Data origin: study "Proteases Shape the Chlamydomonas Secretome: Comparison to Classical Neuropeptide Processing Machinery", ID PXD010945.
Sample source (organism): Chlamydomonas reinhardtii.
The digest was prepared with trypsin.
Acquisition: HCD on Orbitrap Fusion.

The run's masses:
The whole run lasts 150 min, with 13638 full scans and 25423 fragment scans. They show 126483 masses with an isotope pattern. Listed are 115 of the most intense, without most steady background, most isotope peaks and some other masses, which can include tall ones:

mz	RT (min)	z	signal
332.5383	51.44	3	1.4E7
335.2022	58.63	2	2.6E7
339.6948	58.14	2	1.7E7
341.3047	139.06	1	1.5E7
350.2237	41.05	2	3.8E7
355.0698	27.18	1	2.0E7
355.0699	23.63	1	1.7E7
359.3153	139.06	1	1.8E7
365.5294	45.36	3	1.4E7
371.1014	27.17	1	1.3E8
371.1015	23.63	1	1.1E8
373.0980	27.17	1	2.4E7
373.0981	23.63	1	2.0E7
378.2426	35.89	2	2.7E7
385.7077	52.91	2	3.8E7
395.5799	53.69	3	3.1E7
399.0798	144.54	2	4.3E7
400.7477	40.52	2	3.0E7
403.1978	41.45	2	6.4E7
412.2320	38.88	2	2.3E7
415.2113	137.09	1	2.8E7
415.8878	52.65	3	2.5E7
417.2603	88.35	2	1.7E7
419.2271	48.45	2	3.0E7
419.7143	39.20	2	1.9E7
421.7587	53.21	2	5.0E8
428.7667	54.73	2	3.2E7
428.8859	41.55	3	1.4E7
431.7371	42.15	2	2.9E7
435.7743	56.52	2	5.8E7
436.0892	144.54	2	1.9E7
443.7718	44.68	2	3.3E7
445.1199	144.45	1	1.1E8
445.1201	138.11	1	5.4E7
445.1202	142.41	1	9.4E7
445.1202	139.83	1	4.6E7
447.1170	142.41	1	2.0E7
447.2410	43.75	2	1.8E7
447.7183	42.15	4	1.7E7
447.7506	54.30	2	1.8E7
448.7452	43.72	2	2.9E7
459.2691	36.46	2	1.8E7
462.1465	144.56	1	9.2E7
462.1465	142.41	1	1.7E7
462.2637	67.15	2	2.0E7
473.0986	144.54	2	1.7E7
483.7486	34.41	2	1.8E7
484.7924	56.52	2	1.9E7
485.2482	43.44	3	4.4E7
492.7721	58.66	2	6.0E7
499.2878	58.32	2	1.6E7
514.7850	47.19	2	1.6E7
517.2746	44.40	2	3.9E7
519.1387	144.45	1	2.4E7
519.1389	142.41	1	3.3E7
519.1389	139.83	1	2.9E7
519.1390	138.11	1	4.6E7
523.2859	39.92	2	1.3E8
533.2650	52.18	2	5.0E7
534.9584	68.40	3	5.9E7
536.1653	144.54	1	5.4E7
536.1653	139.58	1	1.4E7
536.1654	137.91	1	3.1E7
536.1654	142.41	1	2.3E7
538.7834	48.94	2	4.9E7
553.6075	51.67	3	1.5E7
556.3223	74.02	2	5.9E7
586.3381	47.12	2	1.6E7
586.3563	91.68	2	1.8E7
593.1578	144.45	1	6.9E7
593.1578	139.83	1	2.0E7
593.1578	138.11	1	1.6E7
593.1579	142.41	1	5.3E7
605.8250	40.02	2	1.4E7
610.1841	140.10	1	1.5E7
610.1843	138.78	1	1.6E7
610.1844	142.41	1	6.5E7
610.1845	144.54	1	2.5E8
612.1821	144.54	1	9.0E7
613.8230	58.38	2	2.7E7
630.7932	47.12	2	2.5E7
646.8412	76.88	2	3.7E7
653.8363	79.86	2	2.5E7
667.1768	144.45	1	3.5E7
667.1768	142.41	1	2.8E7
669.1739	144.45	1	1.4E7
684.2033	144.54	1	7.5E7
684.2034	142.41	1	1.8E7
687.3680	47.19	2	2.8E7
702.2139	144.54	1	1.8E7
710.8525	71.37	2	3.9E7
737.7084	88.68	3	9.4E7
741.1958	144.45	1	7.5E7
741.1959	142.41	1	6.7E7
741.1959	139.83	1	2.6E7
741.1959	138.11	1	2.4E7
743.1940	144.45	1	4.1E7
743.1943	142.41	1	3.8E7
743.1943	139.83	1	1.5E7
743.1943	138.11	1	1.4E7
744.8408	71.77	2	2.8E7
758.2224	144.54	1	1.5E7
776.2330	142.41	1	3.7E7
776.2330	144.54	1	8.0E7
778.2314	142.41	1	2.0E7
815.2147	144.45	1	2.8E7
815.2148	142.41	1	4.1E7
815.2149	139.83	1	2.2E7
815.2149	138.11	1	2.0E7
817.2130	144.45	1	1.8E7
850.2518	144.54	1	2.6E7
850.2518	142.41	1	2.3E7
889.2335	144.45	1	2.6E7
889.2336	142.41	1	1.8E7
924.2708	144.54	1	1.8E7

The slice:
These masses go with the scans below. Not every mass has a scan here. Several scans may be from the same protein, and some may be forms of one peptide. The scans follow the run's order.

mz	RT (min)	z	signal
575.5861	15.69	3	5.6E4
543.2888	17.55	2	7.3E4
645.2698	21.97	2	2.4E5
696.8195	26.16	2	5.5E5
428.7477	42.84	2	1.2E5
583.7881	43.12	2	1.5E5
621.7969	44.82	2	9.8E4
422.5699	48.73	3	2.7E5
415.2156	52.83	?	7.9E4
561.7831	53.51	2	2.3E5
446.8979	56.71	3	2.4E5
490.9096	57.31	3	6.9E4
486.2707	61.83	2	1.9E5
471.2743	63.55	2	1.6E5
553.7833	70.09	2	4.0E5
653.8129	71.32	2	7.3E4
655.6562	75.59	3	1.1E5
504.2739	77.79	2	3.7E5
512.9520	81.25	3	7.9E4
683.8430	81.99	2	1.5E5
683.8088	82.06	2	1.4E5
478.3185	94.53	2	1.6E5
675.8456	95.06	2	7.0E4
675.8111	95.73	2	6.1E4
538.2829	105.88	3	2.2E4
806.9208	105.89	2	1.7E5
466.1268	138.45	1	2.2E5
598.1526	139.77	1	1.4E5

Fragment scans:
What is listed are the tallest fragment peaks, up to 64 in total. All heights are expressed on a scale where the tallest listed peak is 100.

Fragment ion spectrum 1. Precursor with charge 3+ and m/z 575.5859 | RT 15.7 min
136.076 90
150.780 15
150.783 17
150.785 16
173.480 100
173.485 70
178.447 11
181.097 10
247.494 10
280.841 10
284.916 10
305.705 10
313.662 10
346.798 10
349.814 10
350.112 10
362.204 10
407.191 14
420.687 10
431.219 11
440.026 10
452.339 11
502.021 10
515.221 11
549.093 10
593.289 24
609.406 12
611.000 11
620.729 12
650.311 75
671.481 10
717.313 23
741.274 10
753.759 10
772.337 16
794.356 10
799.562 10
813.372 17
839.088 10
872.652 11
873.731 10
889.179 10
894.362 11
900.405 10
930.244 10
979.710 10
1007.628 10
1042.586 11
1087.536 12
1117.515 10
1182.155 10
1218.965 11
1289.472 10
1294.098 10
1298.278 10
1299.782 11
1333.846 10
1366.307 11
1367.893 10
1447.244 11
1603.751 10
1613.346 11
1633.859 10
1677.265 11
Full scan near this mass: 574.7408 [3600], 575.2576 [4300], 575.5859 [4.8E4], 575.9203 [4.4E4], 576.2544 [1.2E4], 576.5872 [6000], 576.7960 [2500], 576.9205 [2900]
Best candidate: YQKEM(ox)ESYGGSSGASK
Confidence: strong, 90%
Peak labels: 136.076 -> immonium Y | 362.204 -> y4 | 407.191 -> y9(2+) | 593.289 -> y7 | 650.311 -> y8 | 717.313 -> y14(2+) | 772.337 -> y15-H2O(2+) | 813.372 -> y9 | 894.362 -> b7-H2O | 900.405 -> y10

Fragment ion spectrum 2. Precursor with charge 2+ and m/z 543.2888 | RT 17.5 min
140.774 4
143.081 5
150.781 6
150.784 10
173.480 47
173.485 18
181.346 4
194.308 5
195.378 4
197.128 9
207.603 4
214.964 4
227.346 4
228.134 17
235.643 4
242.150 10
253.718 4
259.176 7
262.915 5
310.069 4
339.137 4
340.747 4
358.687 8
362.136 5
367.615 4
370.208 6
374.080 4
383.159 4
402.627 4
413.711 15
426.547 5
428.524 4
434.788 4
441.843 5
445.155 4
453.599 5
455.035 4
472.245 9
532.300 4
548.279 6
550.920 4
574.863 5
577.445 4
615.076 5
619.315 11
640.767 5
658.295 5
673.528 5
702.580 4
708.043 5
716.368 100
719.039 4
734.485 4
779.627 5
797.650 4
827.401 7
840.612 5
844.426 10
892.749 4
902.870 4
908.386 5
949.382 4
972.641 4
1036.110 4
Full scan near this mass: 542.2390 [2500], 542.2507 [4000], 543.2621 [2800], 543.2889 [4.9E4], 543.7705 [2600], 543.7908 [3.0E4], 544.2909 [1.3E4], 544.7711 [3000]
Best candidate: AAVQPASANTR
Confidence: very strong, 99%
Peak labels: 143.081 -> b2 | 242.150 -> b3 | 358.687 -> y7(2+) | 370.208 -> b4 | 413.711 -> y8-H2O(2+) | 548.279 -> y5 | 619.315 -> y6 | 716.368 -> y7 | 827.401 -> y8-NH3 | 844.426 -> y8

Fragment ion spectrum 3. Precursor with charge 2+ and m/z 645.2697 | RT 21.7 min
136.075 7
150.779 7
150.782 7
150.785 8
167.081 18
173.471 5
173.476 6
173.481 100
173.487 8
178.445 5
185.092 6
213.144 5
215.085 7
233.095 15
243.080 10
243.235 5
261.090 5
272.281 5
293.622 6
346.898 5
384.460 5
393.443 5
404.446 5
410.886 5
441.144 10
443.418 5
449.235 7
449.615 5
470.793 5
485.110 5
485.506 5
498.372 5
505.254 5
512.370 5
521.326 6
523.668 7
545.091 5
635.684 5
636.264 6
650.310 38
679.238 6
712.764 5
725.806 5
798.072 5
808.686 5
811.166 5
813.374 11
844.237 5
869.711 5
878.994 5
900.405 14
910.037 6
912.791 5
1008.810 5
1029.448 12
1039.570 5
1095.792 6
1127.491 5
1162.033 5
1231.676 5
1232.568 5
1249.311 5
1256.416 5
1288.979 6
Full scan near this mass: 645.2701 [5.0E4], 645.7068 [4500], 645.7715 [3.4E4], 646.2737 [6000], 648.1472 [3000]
Compared with scan 1, this peptide measures about 435.21 Da lighter. Shared peaks include that scan's y8, y9 and y10.
Best candidate: EMESYGGSSGASK
Confidence: strong, 90%
Peak labels: 136.075 -> immonium Y | 233.095 -> a2 | 243.080 -> b2-H2O | 261.090 -> b2 | 449.235 -> y5 | 636.264 -> precursor-H2O(2+) | 650.310 -> y8 | 679.238 -> b6-H2O | 813.374 -> y9 | 900.405 -> y10 | 1029.448 -> y11

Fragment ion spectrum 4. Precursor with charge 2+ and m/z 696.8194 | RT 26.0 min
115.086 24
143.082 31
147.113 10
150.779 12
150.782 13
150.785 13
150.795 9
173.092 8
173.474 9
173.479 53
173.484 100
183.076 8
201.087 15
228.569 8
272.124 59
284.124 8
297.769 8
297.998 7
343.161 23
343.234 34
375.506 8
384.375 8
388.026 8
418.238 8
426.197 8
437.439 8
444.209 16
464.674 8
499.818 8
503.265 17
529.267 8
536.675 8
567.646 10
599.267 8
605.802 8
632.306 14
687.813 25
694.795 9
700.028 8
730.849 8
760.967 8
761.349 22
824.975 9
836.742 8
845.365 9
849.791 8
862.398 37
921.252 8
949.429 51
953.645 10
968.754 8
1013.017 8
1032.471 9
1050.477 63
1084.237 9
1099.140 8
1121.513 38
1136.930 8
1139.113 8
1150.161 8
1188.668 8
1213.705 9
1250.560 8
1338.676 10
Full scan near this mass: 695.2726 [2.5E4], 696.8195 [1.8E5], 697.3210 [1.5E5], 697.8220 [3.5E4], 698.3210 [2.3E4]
Best candidate: AAEATSTEEC(cam)PVK
Confidence: very strong, 99%
Peak labels: 115.086 -> a2 | 143.082 -> b2 | 147.113 -> y1 | 173.092 -> AT internal | 183.076 -> AE-H2O internal | 201.087 -> AE internal | 272.124 -> b3 | 343.161 -> b4 | 343.234 -> y3 | 426.197 -> b5-H2O | 444.209 -> b5 | 503.265 -> y4 | 632.306 -> y5 | 687.813 -> precursor-H2O(2+) | 761.349 -> y6 | 845.365 -> y7-NH3 | 862.398 -> y7 | 949.429 -> y8 | 1032.471 -> y9-H2O | 1050.477 -> y9 | 1121.513 -> y10 | 1250.560 -> y11

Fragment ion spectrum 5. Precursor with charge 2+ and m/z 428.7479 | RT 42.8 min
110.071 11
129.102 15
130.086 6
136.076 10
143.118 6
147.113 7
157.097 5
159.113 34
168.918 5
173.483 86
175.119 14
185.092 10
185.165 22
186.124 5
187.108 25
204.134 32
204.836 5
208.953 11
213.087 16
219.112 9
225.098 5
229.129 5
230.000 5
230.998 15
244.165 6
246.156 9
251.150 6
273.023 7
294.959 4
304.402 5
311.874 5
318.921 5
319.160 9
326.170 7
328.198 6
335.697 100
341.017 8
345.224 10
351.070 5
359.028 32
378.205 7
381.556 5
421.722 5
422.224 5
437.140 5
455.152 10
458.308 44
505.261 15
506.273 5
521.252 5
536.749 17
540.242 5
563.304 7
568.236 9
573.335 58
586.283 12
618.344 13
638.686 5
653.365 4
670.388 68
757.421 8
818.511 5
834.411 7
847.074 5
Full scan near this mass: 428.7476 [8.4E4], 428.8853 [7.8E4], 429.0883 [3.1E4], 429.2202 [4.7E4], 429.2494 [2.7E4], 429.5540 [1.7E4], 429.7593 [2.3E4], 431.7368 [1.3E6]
Best candidate: VSPDLVAR
Confidence: very strong, 99%
Peak labels: 157.097 -> SP-CO internal | 159.113 -> a2 | 175.119 -> y1 | 185.092 -> SP internal | 187.108 -> b2 | 213.087 -> PD internal | 229.129 -> y2-NH3 | 246.156 -> y2 | 326.170 -> PDL internal | 328.198 -> y3-NH3 | 335.697 -> y6(2+) | 345.224 -> y3 | 458.308 -> y4 | 573.335 -> y5 | 653.365 -> y6-NH3 | 670.388 -> y6 | 757.421 -> y7

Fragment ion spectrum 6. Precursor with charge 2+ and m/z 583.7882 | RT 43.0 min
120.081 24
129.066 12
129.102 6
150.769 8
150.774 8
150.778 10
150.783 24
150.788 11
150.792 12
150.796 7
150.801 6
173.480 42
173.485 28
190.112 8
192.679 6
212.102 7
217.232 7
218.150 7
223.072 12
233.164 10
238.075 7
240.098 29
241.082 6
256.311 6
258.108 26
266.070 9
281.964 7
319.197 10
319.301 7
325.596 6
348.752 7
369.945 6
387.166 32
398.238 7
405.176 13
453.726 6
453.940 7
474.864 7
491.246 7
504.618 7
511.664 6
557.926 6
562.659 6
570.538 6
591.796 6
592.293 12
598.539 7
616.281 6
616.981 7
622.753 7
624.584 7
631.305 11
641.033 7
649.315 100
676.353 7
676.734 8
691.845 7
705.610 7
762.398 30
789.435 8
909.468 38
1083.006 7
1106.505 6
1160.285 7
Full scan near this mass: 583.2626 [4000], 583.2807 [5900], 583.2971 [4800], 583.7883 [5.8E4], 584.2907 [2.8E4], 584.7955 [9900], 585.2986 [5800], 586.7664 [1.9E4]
Best candidate: EQFIGTGDTAK
Confidence: very strong, 99%
Peak labels: 120.081 -> immonium F | 129.102 -> y1-H2O | 218.150 -> y2 | 240.098 -> b2-H2O | 241.082 -> b2-NH3 | 258.108 -> b2 | 319.197 -> y3 | 387.166 -> b3-H2O | 405.176 -> b3 | 491.246 -> y5 | 592.293 -> y6 | 631.305 -> y7-H2O | 649.315 -> y7 | 762.398 -> y8 | 909.468 -> y9

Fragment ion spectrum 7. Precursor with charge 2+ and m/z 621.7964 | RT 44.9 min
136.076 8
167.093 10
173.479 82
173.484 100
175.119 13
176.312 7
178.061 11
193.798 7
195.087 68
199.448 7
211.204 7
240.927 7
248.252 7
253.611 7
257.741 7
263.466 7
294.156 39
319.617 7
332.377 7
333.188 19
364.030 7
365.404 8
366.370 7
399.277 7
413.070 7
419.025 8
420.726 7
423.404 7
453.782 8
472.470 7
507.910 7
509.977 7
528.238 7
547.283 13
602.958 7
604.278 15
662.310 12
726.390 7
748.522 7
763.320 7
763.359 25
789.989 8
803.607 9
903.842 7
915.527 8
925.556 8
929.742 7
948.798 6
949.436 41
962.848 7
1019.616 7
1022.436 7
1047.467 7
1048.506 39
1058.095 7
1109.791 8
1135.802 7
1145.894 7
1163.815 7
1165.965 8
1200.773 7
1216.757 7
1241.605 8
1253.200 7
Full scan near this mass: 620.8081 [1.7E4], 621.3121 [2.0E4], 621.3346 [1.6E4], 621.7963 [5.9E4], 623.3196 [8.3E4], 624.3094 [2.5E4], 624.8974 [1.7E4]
Best candidate: GHVWTDVDASR
Confidence: very strong, 99%
Peak labels: 167.093 -> a2 | 175.119 -> y1 | 195.087 -> b2 | 294.156 -> b3 | 333.188 -> y3 | 547.283 -> y5 | 662.310 -> y6 | 763.359 -> y7 | 949.436 -> y8 | 1048.506 -> y9

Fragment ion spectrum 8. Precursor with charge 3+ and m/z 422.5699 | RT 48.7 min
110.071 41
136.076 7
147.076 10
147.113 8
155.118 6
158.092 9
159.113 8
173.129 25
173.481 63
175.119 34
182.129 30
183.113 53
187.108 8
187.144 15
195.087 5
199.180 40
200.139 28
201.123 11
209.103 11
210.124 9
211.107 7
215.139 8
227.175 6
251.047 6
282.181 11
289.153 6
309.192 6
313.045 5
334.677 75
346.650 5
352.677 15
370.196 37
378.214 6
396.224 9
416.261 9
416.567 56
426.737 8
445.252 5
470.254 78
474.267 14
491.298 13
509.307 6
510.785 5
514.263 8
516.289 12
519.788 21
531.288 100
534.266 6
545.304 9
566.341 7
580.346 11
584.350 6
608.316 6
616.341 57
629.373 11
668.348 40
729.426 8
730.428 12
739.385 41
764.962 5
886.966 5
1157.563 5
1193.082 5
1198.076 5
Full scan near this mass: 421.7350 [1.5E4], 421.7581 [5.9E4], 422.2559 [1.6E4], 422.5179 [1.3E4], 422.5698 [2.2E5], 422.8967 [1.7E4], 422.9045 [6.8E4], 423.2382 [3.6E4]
Best candidate: QVVSIAHGGLER
Confidence: very strong, 99%
Peak labels: 110.071 -> immonium H | 158.092 -> y1-NH3 | 159.113 -> VS-CO internal | 173.129 -> SI-CO internal | 175.119 -> y1 | 183.113 -> SI-H2O internal | 187.108 -> VS internal | 195.087 -> HG internal | 200.139 -> a2 | 201.123 -> SI internal | 209.103 -> AH internal | 210.124 -> b2-H2O | 211.107 -> b2-NH3 | 309.192 -> b3-H2O | 334.677 -> y6(2+) | 370.196 -> y7(2+) | 396.224 -> b4-H2O | 416.567 -> precursor-H2O(3+) | 426.737 -> y8(2+) | 470.254 -> y9(2+) | 474.267 -> y4 | 509.307 -> b5-H2O | 510.785 -> y10-H2O(2+) | 514.263 -> y5-NH3 | 519.788 -> y10(2+) | 531.288 -> y5 | 580.346 -> b6-H2O | 668.348 -> y6 | 739.385 -> y7

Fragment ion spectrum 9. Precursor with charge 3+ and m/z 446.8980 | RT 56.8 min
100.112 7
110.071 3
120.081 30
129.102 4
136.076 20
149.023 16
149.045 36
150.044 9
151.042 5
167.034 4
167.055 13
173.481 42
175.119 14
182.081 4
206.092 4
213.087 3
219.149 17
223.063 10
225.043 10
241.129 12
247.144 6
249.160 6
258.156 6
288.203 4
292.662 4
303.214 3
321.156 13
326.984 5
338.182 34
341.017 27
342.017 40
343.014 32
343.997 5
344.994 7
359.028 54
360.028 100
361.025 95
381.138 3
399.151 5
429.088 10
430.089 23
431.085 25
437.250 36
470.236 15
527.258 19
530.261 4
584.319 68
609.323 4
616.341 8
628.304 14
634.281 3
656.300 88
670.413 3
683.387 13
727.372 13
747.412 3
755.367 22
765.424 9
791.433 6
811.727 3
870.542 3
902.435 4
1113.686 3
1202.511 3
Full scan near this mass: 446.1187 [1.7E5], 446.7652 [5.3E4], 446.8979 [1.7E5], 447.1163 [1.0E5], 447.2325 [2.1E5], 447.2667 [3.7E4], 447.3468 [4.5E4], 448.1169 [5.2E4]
Best candidate: TRPDGEVFVYR
Confidence: very strong, 99%
Peak labels: 120.081 -> immonium F | 136.076 -> immonium Y | 175.119 -> y1 | 241.129 -> b2-NH3 | 258.156 -> b2 | 292.662 -> y4(2+) | 321.156 -> y2-NH3 | 338.182 -> y2 | 399.151 -> PDGE internal | 437.250 -> y3 | 470.236 -> b4 | 527.258 -> b5 | 584.319 -> y4 | 628.304 -> a6 | 656.300 -> b6 | 683.387 -> y5 | 727.372 -> a7 | 755.367 -> b7 | 902.435 -> b8

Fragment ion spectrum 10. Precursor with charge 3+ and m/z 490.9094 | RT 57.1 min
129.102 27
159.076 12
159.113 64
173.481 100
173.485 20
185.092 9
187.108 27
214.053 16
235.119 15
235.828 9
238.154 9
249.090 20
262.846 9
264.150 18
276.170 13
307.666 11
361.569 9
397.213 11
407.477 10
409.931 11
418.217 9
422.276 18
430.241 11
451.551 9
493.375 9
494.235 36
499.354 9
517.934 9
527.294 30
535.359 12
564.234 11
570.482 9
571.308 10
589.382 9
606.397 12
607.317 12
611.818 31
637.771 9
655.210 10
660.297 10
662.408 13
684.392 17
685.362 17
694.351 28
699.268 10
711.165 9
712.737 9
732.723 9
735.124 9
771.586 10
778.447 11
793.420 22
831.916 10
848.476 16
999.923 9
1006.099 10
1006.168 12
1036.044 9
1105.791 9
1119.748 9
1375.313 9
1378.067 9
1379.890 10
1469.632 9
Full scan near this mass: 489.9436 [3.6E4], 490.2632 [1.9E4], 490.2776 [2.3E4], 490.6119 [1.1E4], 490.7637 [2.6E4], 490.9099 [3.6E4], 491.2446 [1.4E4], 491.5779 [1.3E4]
Best candidate: TM(ox)VTDEGDAIFKK
Confidence: strong, 90%
Peak labels: 129.102 -> y1-H2O | 185.092 -> b2-CH4SO | 249.090 -> b2 | 422.276 -> y3 | 535.359 -> y4 | 564.234 -> b5 | 606.397 -> y5 | 611.818 -> y11(2+) | 778.447 -> y7
Apparently also in the isolation window: DKVVEIVASPSAPR, charge 3, m/z 489.94; its peaks: 430.241 -> y4 | 527.294 -> y5 | 571.308 -> b5 | 684.392 -> b6 | 685.362 -> y7

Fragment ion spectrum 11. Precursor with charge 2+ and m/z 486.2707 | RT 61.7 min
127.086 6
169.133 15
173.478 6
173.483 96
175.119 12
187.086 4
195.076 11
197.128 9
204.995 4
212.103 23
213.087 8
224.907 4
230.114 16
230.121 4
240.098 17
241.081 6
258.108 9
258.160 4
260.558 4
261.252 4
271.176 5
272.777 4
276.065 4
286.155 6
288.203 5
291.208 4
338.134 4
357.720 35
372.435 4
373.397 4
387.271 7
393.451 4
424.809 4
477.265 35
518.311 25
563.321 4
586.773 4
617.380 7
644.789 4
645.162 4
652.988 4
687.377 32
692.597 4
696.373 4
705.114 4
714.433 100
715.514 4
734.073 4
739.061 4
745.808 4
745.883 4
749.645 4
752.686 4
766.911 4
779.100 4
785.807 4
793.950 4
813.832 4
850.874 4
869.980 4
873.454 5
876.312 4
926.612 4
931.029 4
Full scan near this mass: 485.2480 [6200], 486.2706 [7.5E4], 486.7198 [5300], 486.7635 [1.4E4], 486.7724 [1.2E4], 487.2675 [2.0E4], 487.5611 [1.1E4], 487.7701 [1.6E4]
Best candidate: QEPVMVLR
Confidence: very strong, 99%
Peak labels: 169.133 -> PV-CO internal | 175.119 -> y1 | 197.128 -> PV internal | 230.114 -> a2 | 240.098 -> b2-H2O | 241.081 -> b2-NH3 | 258.108 -> b2 | 271.176 -> y2-NH3 | 288.203 -> y2 | 338.134 -> b3-NH3 | 357.720 -> y6(2+) | 387.271 -> y3 | 477.265 -> precursor-H2O(2+) | 518.311 -> y4 | 617.380 -> y5 | 714.433 -> y6

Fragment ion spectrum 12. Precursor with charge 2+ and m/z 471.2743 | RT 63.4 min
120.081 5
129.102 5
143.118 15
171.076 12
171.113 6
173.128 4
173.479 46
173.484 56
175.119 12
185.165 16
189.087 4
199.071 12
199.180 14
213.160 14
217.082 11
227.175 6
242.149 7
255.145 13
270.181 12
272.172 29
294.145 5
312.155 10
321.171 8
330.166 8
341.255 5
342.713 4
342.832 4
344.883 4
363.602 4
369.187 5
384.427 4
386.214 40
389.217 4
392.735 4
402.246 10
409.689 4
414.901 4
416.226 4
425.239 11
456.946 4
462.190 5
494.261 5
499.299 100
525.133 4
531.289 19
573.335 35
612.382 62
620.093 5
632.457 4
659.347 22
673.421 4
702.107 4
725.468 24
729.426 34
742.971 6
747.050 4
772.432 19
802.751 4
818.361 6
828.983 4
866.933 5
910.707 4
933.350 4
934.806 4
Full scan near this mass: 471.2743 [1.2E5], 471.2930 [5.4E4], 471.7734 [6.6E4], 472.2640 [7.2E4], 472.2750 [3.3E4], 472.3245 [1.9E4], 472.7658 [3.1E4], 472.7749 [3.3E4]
Best candidate: ESLLLNPR
Confidence: very strong, 99%
Peak labels: 175.119 -> y1 | 189.087 -> a2 | 199.071 -> b2-H2O | 199.180 -> LL-CO internal | 217.082 -> b2 | 227.175 -> LL internal | 255.145 -> y2-NH3 | 272.172 -> y2 | 312.155 -> b3-H2O | 330.166 -> b3 | 369.187 -> y3-NH3 | 386.214 -> y3 | 425.239 -> b4-H2O | 499.299 -> y4 | 612.382 -> y5 | 725.468 -> y6

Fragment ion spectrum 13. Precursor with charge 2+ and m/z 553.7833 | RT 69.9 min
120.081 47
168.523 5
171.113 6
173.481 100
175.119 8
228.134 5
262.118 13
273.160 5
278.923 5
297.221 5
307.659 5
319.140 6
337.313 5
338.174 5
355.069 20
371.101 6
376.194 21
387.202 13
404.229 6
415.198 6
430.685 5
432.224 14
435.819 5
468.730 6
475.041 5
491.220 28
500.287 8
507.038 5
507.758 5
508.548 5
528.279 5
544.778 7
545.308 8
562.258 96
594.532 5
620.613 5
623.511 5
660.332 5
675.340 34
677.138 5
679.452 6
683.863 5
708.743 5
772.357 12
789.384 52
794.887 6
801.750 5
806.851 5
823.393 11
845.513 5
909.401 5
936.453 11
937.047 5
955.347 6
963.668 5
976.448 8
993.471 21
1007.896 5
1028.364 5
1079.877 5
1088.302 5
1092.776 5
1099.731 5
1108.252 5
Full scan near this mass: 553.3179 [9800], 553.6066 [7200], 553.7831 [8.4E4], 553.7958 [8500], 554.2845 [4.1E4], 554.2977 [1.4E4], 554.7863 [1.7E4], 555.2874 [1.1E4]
Best candidate: LGFNLADNSR
Confidence: very strong, 99%
Peak labels: 120.081 -> immonium F | 171.113 -> b2 | 175.119 -> y1 | 228.134 -> NL internal | 262.118 -> FN internal | 319.140 -> GFN internal | 338.174 -> y6(2+) | 376.194 -> y3 | 404.229 -> a4 | 415.198 -> b4-NH3 | 432.224 -> b4 | 468.730 -> y8(2+) | 491.220 -> y4 | 528.279 -> b5-NH3 | 544.778 -> precursor-H2O(2+) | 545.308 -> b5 | 562.258 -> y5 | 675.340 -> y6 | 772.357 -> y7-NH3 | 789.384 -> y7 | 936.453 -> y8 | 976.448 -> y9-NH3 | 993.471 -> y9

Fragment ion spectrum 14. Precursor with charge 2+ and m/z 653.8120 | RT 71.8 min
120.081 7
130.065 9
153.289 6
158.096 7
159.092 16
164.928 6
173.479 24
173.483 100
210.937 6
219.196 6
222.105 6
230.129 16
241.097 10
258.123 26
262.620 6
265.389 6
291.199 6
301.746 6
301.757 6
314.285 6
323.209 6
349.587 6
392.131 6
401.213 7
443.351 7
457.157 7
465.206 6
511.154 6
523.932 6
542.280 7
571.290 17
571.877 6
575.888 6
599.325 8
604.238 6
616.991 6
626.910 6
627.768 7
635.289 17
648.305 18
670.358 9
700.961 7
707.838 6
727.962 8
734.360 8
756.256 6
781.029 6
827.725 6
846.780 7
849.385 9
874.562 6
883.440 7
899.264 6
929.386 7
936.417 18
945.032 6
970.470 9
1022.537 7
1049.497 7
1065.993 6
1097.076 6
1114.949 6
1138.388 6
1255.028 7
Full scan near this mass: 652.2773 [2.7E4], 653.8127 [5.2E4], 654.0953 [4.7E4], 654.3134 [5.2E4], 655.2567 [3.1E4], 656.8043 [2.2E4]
Best candidate: WAISDVPM(ox)M(ox)PK
Confidence: very strong, 99%
Peak labels: 159.092 -> immonium W | 230.129 -> a2 | 258.123 -> b2 | 571.290 -> y5-CH4SO | 635.289 -> y5 | 670.358 -> y6-CH4SO | 734.360 -> y6 | 849.385 -> y7 | 936.417 -> y8 | 1049.497 -> y9

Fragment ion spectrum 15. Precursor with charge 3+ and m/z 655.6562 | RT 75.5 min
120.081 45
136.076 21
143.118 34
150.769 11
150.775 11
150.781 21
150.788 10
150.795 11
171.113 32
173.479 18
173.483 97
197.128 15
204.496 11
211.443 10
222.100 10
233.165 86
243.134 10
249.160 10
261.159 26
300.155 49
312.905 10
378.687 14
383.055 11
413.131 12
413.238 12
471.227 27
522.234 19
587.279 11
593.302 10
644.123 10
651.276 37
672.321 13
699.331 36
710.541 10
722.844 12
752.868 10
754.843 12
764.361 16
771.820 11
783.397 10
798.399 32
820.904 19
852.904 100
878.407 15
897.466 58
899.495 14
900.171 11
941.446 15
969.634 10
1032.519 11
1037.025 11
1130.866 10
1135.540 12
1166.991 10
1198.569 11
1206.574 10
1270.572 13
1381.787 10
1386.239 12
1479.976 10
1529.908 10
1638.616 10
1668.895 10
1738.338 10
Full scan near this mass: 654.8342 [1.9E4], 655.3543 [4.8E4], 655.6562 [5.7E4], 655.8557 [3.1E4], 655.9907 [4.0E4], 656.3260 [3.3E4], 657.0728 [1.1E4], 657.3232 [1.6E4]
Best candidate: FLPVTHASYANLEEM(ox)AR
Confidence: strong, 90%
Peak labels: 120.081 -> immonium F | 136.076 -> immonium Y | 233.165 -> a2 | 261.159 -> b2 | 522.234 -> y4 | 587.279 -> y5-CH4SO | 593.302 -> PVTHAS internal | 651.276 -> y5 | 722.844 -> y13-CH4SO(2+) | 754.843 -> y13(2+) | 764.361 -> y6 | 820.904 -> y15-CH4SO(2+) | 852.904 -> y15(2+) | 878.407 -> y7 | 1135.540 -> y10-CH4SO | 1206.574 -> y11-CH4SO | 1270.572 -> y11

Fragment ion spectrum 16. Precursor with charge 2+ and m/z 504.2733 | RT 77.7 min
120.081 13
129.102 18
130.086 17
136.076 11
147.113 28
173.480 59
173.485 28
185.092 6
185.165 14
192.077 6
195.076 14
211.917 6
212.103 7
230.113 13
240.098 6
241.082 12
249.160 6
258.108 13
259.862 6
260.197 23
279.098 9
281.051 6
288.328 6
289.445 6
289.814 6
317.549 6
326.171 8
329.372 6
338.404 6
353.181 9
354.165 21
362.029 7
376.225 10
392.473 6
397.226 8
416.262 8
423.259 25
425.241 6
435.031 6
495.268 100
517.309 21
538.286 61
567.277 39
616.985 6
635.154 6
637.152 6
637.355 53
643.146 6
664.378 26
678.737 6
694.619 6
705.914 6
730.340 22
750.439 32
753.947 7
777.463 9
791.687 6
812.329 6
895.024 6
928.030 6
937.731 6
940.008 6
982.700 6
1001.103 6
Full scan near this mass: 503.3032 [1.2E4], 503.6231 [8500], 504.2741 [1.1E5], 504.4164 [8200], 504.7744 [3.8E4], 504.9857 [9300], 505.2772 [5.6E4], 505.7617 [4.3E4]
Best candidate: QELVDYLK
Confidence: very strong, 99%
Peak labels: 129.102 -> y1-H2O | 130.086 -> y1-NH3 | 136.076 -> immonium Y | 147.113 -> y1 | 230.113 -> a2 | 240.098 -> b2-H2O | 241.082 -> b2-NH3 | 258.108 -> b2 | 260.197 -> y2 | 279.098 -> DY internal | 353.181 -> b3-H2O | 354.165 -> b3-NH3 | 423.259 -> y3 | 495.268 -> precursor-H2O(2+) | 538.286 -> y4 | 567.277 -> b5-H2O | 637.355 -> y5 | 730.340 -> b6-H2O | 750.439 -> y6

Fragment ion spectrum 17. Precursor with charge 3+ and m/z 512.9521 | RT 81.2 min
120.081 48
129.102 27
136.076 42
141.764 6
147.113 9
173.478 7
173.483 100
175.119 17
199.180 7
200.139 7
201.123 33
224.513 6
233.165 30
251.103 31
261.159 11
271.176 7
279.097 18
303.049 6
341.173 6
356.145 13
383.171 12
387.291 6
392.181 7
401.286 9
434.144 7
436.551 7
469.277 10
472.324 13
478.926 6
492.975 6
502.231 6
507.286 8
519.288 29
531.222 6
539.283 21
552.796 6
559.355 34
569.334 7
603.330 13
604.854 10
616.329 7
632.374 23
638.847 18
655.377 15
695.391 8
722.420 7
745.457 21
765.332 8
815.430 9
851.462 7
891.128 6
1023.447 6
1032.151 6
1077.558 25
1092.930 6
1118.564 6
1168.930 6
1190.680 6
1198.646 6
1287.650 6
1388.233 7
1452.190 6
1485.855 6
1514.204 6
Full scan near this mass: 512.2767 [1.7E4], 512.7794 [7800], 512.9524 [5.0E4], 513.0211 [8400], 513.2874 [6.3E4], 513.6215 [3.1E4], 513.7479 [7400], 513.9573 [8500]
Best candidate: FLAKPEEYSALIR
Confidence: very strong, 99%
Peak labels: 120.081 -> immonium F | 136.076 -> immonium Y | 175.119 -> y1 | 233.165 -> a2 | 261.159 -> b2 | 271.176 -> y2-NH3 | 356.145 -> PEE internal | 401.286 -> y3 | 472.324 -> y4 | 539.283 -> y9(2+) | 559.355 -> y5 | 603.330 -> y10(2+) | 638.847 -> y11(2+) | 695.391 -> y12(2+) | 722.420 -> y6 | 815.430 -> b7 | 851.462 -> y7 | 1077.558 -> y9

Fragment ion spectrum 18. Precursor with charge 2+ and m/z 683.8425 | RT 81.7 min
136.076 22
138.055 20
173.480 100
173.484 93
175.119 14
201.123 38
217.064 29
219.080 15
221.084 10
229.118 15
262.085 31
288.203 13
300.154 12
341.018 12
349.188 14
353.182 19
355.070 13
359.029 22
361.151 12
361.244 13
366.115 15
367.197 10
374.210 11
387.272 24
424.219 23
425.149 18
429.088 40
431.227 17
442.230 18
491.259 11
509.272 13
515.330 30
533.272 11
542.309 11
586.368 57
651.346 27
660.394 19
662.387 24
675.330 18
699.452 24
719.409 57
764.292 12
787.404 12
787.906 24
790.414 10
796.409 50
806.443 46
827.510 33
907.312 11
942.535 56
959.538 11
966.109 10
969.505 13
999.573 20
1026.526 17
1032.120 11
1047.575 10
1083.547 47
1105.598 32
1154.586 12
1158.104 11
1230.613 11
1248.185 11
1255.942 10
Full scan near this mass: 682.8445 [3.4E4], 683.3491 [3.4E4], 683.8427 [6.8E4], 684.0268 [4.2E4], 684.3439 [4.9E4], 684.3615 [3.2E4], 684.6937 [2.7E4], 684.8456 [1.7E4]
Best candidate: M(ox)NYDQIAQVLR
Confidence: very strong, 99%
Peak labels: 136.076 -> immonium Y | 175.119 -> y1 | 262.085 -> b2 | 288.203 -> y2 | 361.151 -> b3-CH4SO | 387.272 -> y3 | 425.149 -> b3 | 515.330 -> y4 | 586.368 -> y5 | 675.330 -> precursor-NH3(2+) | 699.452 -> y6 | 764.292 -> b6-NH3 | 827.510 -> y7 | 942.535 -> y8 | 1105.598 -> y9

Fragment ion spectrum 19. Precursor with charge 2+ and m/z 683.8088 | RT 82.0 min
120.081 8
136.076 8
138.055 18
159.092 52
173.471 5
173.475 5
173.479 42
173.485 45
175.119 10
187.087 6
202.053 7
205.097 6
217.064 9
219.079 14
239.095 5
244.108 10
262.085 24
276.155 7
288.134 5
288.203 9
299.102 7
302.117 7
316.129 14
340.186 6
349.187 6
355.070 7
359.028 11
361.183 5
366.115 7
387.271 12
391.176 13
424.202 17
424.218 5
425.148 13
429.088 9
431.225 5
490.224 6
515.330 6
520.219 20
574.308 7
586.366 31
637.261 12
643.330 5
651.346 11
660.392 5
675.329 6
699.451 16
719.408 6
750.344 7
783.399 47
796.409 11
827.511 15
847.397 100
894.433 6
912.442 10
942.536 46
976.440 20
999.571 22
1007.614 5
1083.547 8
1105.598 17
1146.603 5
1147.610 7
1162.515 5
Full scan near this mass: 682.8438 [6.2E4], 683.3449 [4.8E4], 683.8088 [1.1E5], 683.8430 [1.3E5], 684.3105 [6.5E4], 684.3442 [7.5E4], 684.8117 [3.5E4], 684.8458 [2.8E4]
Best candidate: FGWEPIM(ox)EEGR
Confidence: very strong, 99%
Peak labels: 120.081 -> immonium F | 159.092 -> immonium W | 175.119 -> y1 | 187.087 -> b2-H2O | 205.097 -> b2 | 340.186 -> EPI internal | 361.183 -> y3 | 391.176 -> b3 | 424.202 -> y7(2+) | 490.224 -> y4 | 520.219 -> b4 | 637.261 -> y5 | 750.344 -> y6 | 783.399 -> y7-CH4SO | 847.397 -> y7 | 912.442 -> y8-CH4SO | 976.440 -> y8 | 1162.515 -> y9
Apparently also in the isolation window: M(ox)NYDQIAQVLR, charge 2, m/z 683.84; its peaks: 262.085 -> b2 | 288.203 -> y2 | 387.271 -> y3 | 425.148 -> b3 | 515.330 -> y4 | 586.366 -> y5 | 699.451 -> y6 | 827.511 -> y7 | 942.536 -> y8 | 1105.598 -> y9

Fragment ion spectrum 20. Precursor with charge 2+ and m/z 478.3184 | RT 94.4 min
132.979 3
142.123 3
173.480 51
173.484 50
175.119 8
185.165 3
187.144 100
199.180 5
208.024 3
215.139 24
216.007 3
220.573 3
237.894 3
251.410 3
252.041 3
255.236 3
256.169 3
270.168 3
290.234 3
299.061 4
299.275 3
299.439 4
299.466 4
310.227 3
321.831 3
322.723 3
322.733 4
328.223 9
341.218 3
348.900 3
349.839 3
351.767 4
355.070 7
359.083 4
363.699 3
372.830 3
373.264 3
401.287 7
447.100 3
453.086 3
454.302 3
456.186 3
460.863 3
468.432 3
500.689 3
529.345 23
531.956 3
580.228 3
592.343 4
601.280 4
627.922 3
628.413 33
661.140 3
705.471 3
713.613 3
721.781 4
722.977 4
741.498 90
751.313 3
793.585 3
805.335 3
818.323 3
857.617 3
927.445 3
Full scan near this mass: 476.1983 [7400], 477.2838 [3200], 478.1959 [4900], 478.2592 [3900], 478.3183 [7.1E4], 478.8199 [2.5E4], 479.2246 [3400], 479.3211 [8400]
Best candidate: TILVQLIR
Confidence: very strong, 99%
Peak labels: 175.119 -> y1 | 187.144 -> a2 | 215.139 -> b2 | 328.223 -> b3 | 341.218 -> LVQ internal | 401.287 -> y3 | 454.302 -> ILVQ internal | 529.345 -> y4 | 628.413 -> y5 | 741.498 -> y6

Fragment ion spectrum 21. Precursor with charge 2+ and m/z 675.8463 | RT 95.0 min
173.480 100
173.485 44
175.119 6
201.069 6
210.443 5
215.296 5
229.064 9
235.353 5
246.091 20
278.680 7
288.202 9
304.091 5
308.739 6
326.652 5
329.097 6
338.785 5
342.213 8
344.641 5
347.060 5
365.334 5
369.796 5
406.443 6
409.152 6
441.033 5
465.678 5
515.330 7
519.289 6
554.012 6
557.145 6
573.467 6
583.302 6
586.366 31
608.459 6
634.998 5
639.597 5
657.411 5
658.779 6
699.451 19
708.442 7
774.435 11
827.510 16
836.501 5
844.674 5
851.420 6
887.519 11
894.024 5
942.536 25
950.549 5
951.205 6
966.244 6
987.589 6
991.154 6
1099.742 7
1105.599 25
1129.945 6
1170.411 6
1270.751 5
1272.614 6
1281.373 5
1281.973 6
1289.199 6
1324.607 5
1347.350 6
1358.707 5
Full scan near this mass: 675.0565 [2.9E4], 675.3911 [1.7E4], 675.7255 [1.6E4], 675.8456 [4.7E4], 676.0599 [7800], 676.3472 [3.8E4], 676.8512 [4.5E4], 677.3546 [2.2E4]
Relative to scan 18, the neutral mass is about 15.99 Da lighter. Recurring here: that scan's y1, y2, y4, y5, y6, y7, y8 and y9. Moved by the same mass: that scan's b2 to 246.091, b3 to 409.152.
Best candidate: MNYDQIAQVLR
Confidence: very strong, 99%
Peak labels: 175.119 -> y1 | 229.064 -> b2-NH3 | 246.091 -> b2 | 288.202 -> y2 | 409.152 -> b3 | 515.330 -> y4 | 586.366 -> y5 | 699.451 -> y6 | 827.510 -> y7 | 942.536 -> y8 | 1105.599 -> y9

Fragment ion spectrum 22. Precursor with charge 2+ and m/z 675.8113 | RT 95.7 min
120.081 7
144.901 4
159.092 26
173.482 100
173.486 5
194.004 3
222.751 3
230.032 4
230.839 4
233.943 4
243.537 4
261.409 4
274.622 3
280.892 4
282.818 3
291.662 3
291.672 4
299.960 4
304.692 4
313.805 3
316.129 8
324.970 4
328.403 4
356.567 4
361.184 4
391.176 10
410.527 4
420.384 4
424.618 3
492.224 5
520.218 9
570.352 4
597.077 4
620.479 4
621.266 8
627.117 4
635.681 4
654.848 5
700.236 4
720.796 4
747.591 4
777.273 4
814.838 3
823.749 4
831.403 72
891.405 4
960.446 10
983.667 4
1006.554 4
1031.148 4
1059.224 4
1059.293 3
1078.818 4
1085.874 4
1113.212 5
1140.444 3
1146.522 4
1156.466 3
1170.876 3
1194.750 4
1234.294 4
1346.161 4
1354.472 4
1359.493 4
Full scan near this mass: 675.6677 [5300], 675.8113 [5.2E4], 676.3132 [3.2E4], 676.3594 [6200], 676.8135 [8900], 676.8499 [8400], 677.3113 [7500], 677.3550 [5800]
Relative to scan 19, this peptide measures about 16.00 Da lighter. Recurring here: that scan's b3, b4 and y3. Shifted by that mass: scan 19's y5 to 621.266, y7 to 831.403, y8 to 960.446, y9 to 1146.522.
Best candidate: FGWEPIMEEGR
Confidence: very strong, 98%
Peak labels: 120.081 -> immonium F | 159.092 -> immonium W | 361.184 -> y3 | 391.176 -> b3 | 492.224 -> a4 | 520.218 -> b4 | 621.266 -> y5 | 831.403 -> y7 | 960.446 -> y8 | 1146.522 -> y9

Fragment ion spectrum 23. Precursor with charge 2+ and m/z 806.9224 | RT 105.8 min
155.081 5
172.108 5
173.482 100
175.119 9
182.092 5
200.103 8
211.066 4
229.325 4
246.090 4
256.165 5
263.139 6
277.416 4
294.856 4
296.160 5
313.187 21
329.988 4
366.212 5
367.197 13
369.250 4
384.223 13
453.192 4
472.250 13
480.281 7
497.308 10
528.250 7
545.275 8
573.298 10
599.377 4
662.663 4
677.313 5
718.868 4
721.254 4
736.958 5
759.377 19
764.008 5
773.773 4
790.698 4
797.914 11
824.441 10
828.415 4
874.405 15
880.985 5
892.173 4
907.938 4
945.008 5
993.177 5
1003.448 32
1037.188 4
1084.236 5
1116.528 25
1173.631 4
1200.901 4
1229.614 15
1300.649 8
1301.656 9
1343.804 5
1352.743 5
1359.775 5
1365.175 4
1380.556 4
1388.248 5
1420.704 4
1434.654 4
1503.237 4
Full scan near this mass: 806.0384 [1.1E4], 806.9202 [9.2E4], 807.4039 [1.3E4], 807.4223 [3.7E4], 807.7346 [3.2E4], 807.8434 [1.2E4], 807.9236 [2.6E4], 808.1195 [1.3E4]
Best candidate: QALALIEDWTPAER
Confidence: very strong, 99%
Peak labels: 172.108 -> a2 | 175.119 -> y1 | 182.092 -> b2-H2O | 200.103 -> b2 | 256.165 -> ALA internal | 296.160 -> b3-NH3 | 313.187 -> b3 | 366.212 -> b4-H2O | 367.197 -> b4-NH3 | 369.250 -> ALAL internal | 384.223 -> b4 | 472.250 -> y4 | 480.281 -> b5-NH3 | 497.308 -> b5 | 573.298 -> y5 | 759.377 -> y6 | 797.914 -> precursor-H2O(2+) | 874.405 -> y7 | 1003.448 -> y8 | 1116.528 -> y9 | 1229.614 -> y10 | 1300.649 -> y11 | 1301.656 -> y11 iso1 | 1420.704 -> b13-H2O

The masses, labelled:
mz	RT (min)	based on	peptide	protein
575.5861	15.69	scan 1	YQKEM(ox)ESYGGSSGASK	Uncharacterized protein (A8HXE1)
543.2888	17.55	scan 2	AAVQPASANTR	chorismate mutase (A8J7L1)
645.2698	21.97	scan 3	EMESYGGSSGASK	Uncharacterized protein (A8HXE1)
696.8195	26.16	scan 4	AAEATSTEEC(cam)PVK	S1 motif domain-containing protein (A0A2K3D261)
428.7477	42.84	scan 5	VSPDLVAR	chorismate mutase (A8J7L1)
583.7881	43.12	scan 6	EQFIGTGDTAK	HNH nuclease domain-containing protein (A8I392)
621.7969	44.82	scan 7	GHVWTDVDASR	Glutamate--cysteine ligase (A8IA77)
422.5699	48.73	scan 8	QVVSIAHGGLER	Glutamate--cysteine ligase (A8IA77)
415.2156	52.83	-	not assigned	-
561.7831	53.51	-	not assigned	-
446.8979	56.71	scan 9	TRPDGEVFVYR	Plastid lipid-associated protein/fibrillin conserved domain-containing protein (A0A2K3DYR0)
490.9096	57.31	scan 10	TM(ox)VTDEGDAIFKK	S1 motif domain-containing protein (A0A2K3D261)
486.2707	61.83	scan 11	QEPVMVLR	S1 motif domain-containing protein (A0A2K3D261)
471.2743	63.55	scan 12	ESLLLNPR	HNH nuclease domain-containing protein (A8I392)
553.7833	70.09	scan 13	LGFNLADNSR	Glutamate--cysteine ligase (A8IA77)
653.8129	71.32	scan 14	WAISDVPM(ox)M(ox)PK	Glutamate--cysteine ligase (A8IA77)
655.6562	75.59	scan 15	FLPVTHASYANLEEM(ox)AR	THUMP domain-containing protein (A0A2K3CYK3)
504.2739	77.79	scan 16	QELVDYLK	Glutamate--cysteine ligase (A8IA77)
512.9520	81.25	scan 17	FLAKPEEYSALIR	chorismate mutase (A8J7L1)
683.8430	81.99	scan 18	M(ox)NYDQIAQVLR	Glutamate--cysteine ligase (A8IA77)
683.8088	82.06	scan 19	FGWEPIM(ox)EEGR	Glutamate--cysteine ligase (A8IA77)
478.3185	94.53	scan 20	TILVQLIR	THUMP domain-containing protein (A0A2K3CYK3)
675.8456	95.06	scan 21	MNYDQIAQVLR	Glutamate--cysteine ligase (A8IA77)
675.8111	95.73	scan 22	FGWEPIMEEGR	Glutamate--cysteine ligase (A8IA77)
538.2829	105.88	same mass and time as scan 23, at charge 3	QALALIEDWTPAER	Glutamate--cysteine ligase (A8IA77)
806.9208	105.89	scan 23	QALALIEDWTPAER	Glutamate--cysteine ligase (A8IA77)
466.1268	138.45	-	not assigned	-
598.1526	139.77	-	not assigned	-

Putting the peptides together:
- Scans 1 and 3: 2 peptides of Uncharacterized protein (CHLRE_06g261450v5, A8HXE1). These scans cover residues 121-136 of its 179 residues.
- Scans 2, 5 and 17: 3 peptides of chorismate mutase (CHLRE_03g155200v5, A8J7L1). These scans cover residues 35-45, 211-223 and 279-286 of its 347 residues.
- Scans 4, 10 and 11: 3 peptides of S1 motif domain-containing protein (CHLRE_12g490000v5, A0A2K3D261). These scans cover residues 69-76, 148-160 and 219-231 of its 333 residues.
- Scans 6 and 12: 2 peptides of HNH nuclease domain-containing protein (CHLRE_02g111300v5, A8I392). These scans cover residues 261-279 of its 369 residues.
- Scans 7, 8, 13, 14, 16, 18, 19, 21, 22 and 23: 8 peptides of Glutamate--cysteine ligase (CHLRE_02g077100v5, A8IA77). These scans cover residues 49-56, 74-94, 100-110, 173-183, 258-268, 381-394 and 421-432 of its 479 residues.
- Scans 15 and 20: 2 peptides of THUMP domain-containing protein (CHLRE_14g629550v5, A0A2K3CYK3). These scans cover residues 234-250 and 311-318 of its 388 residues.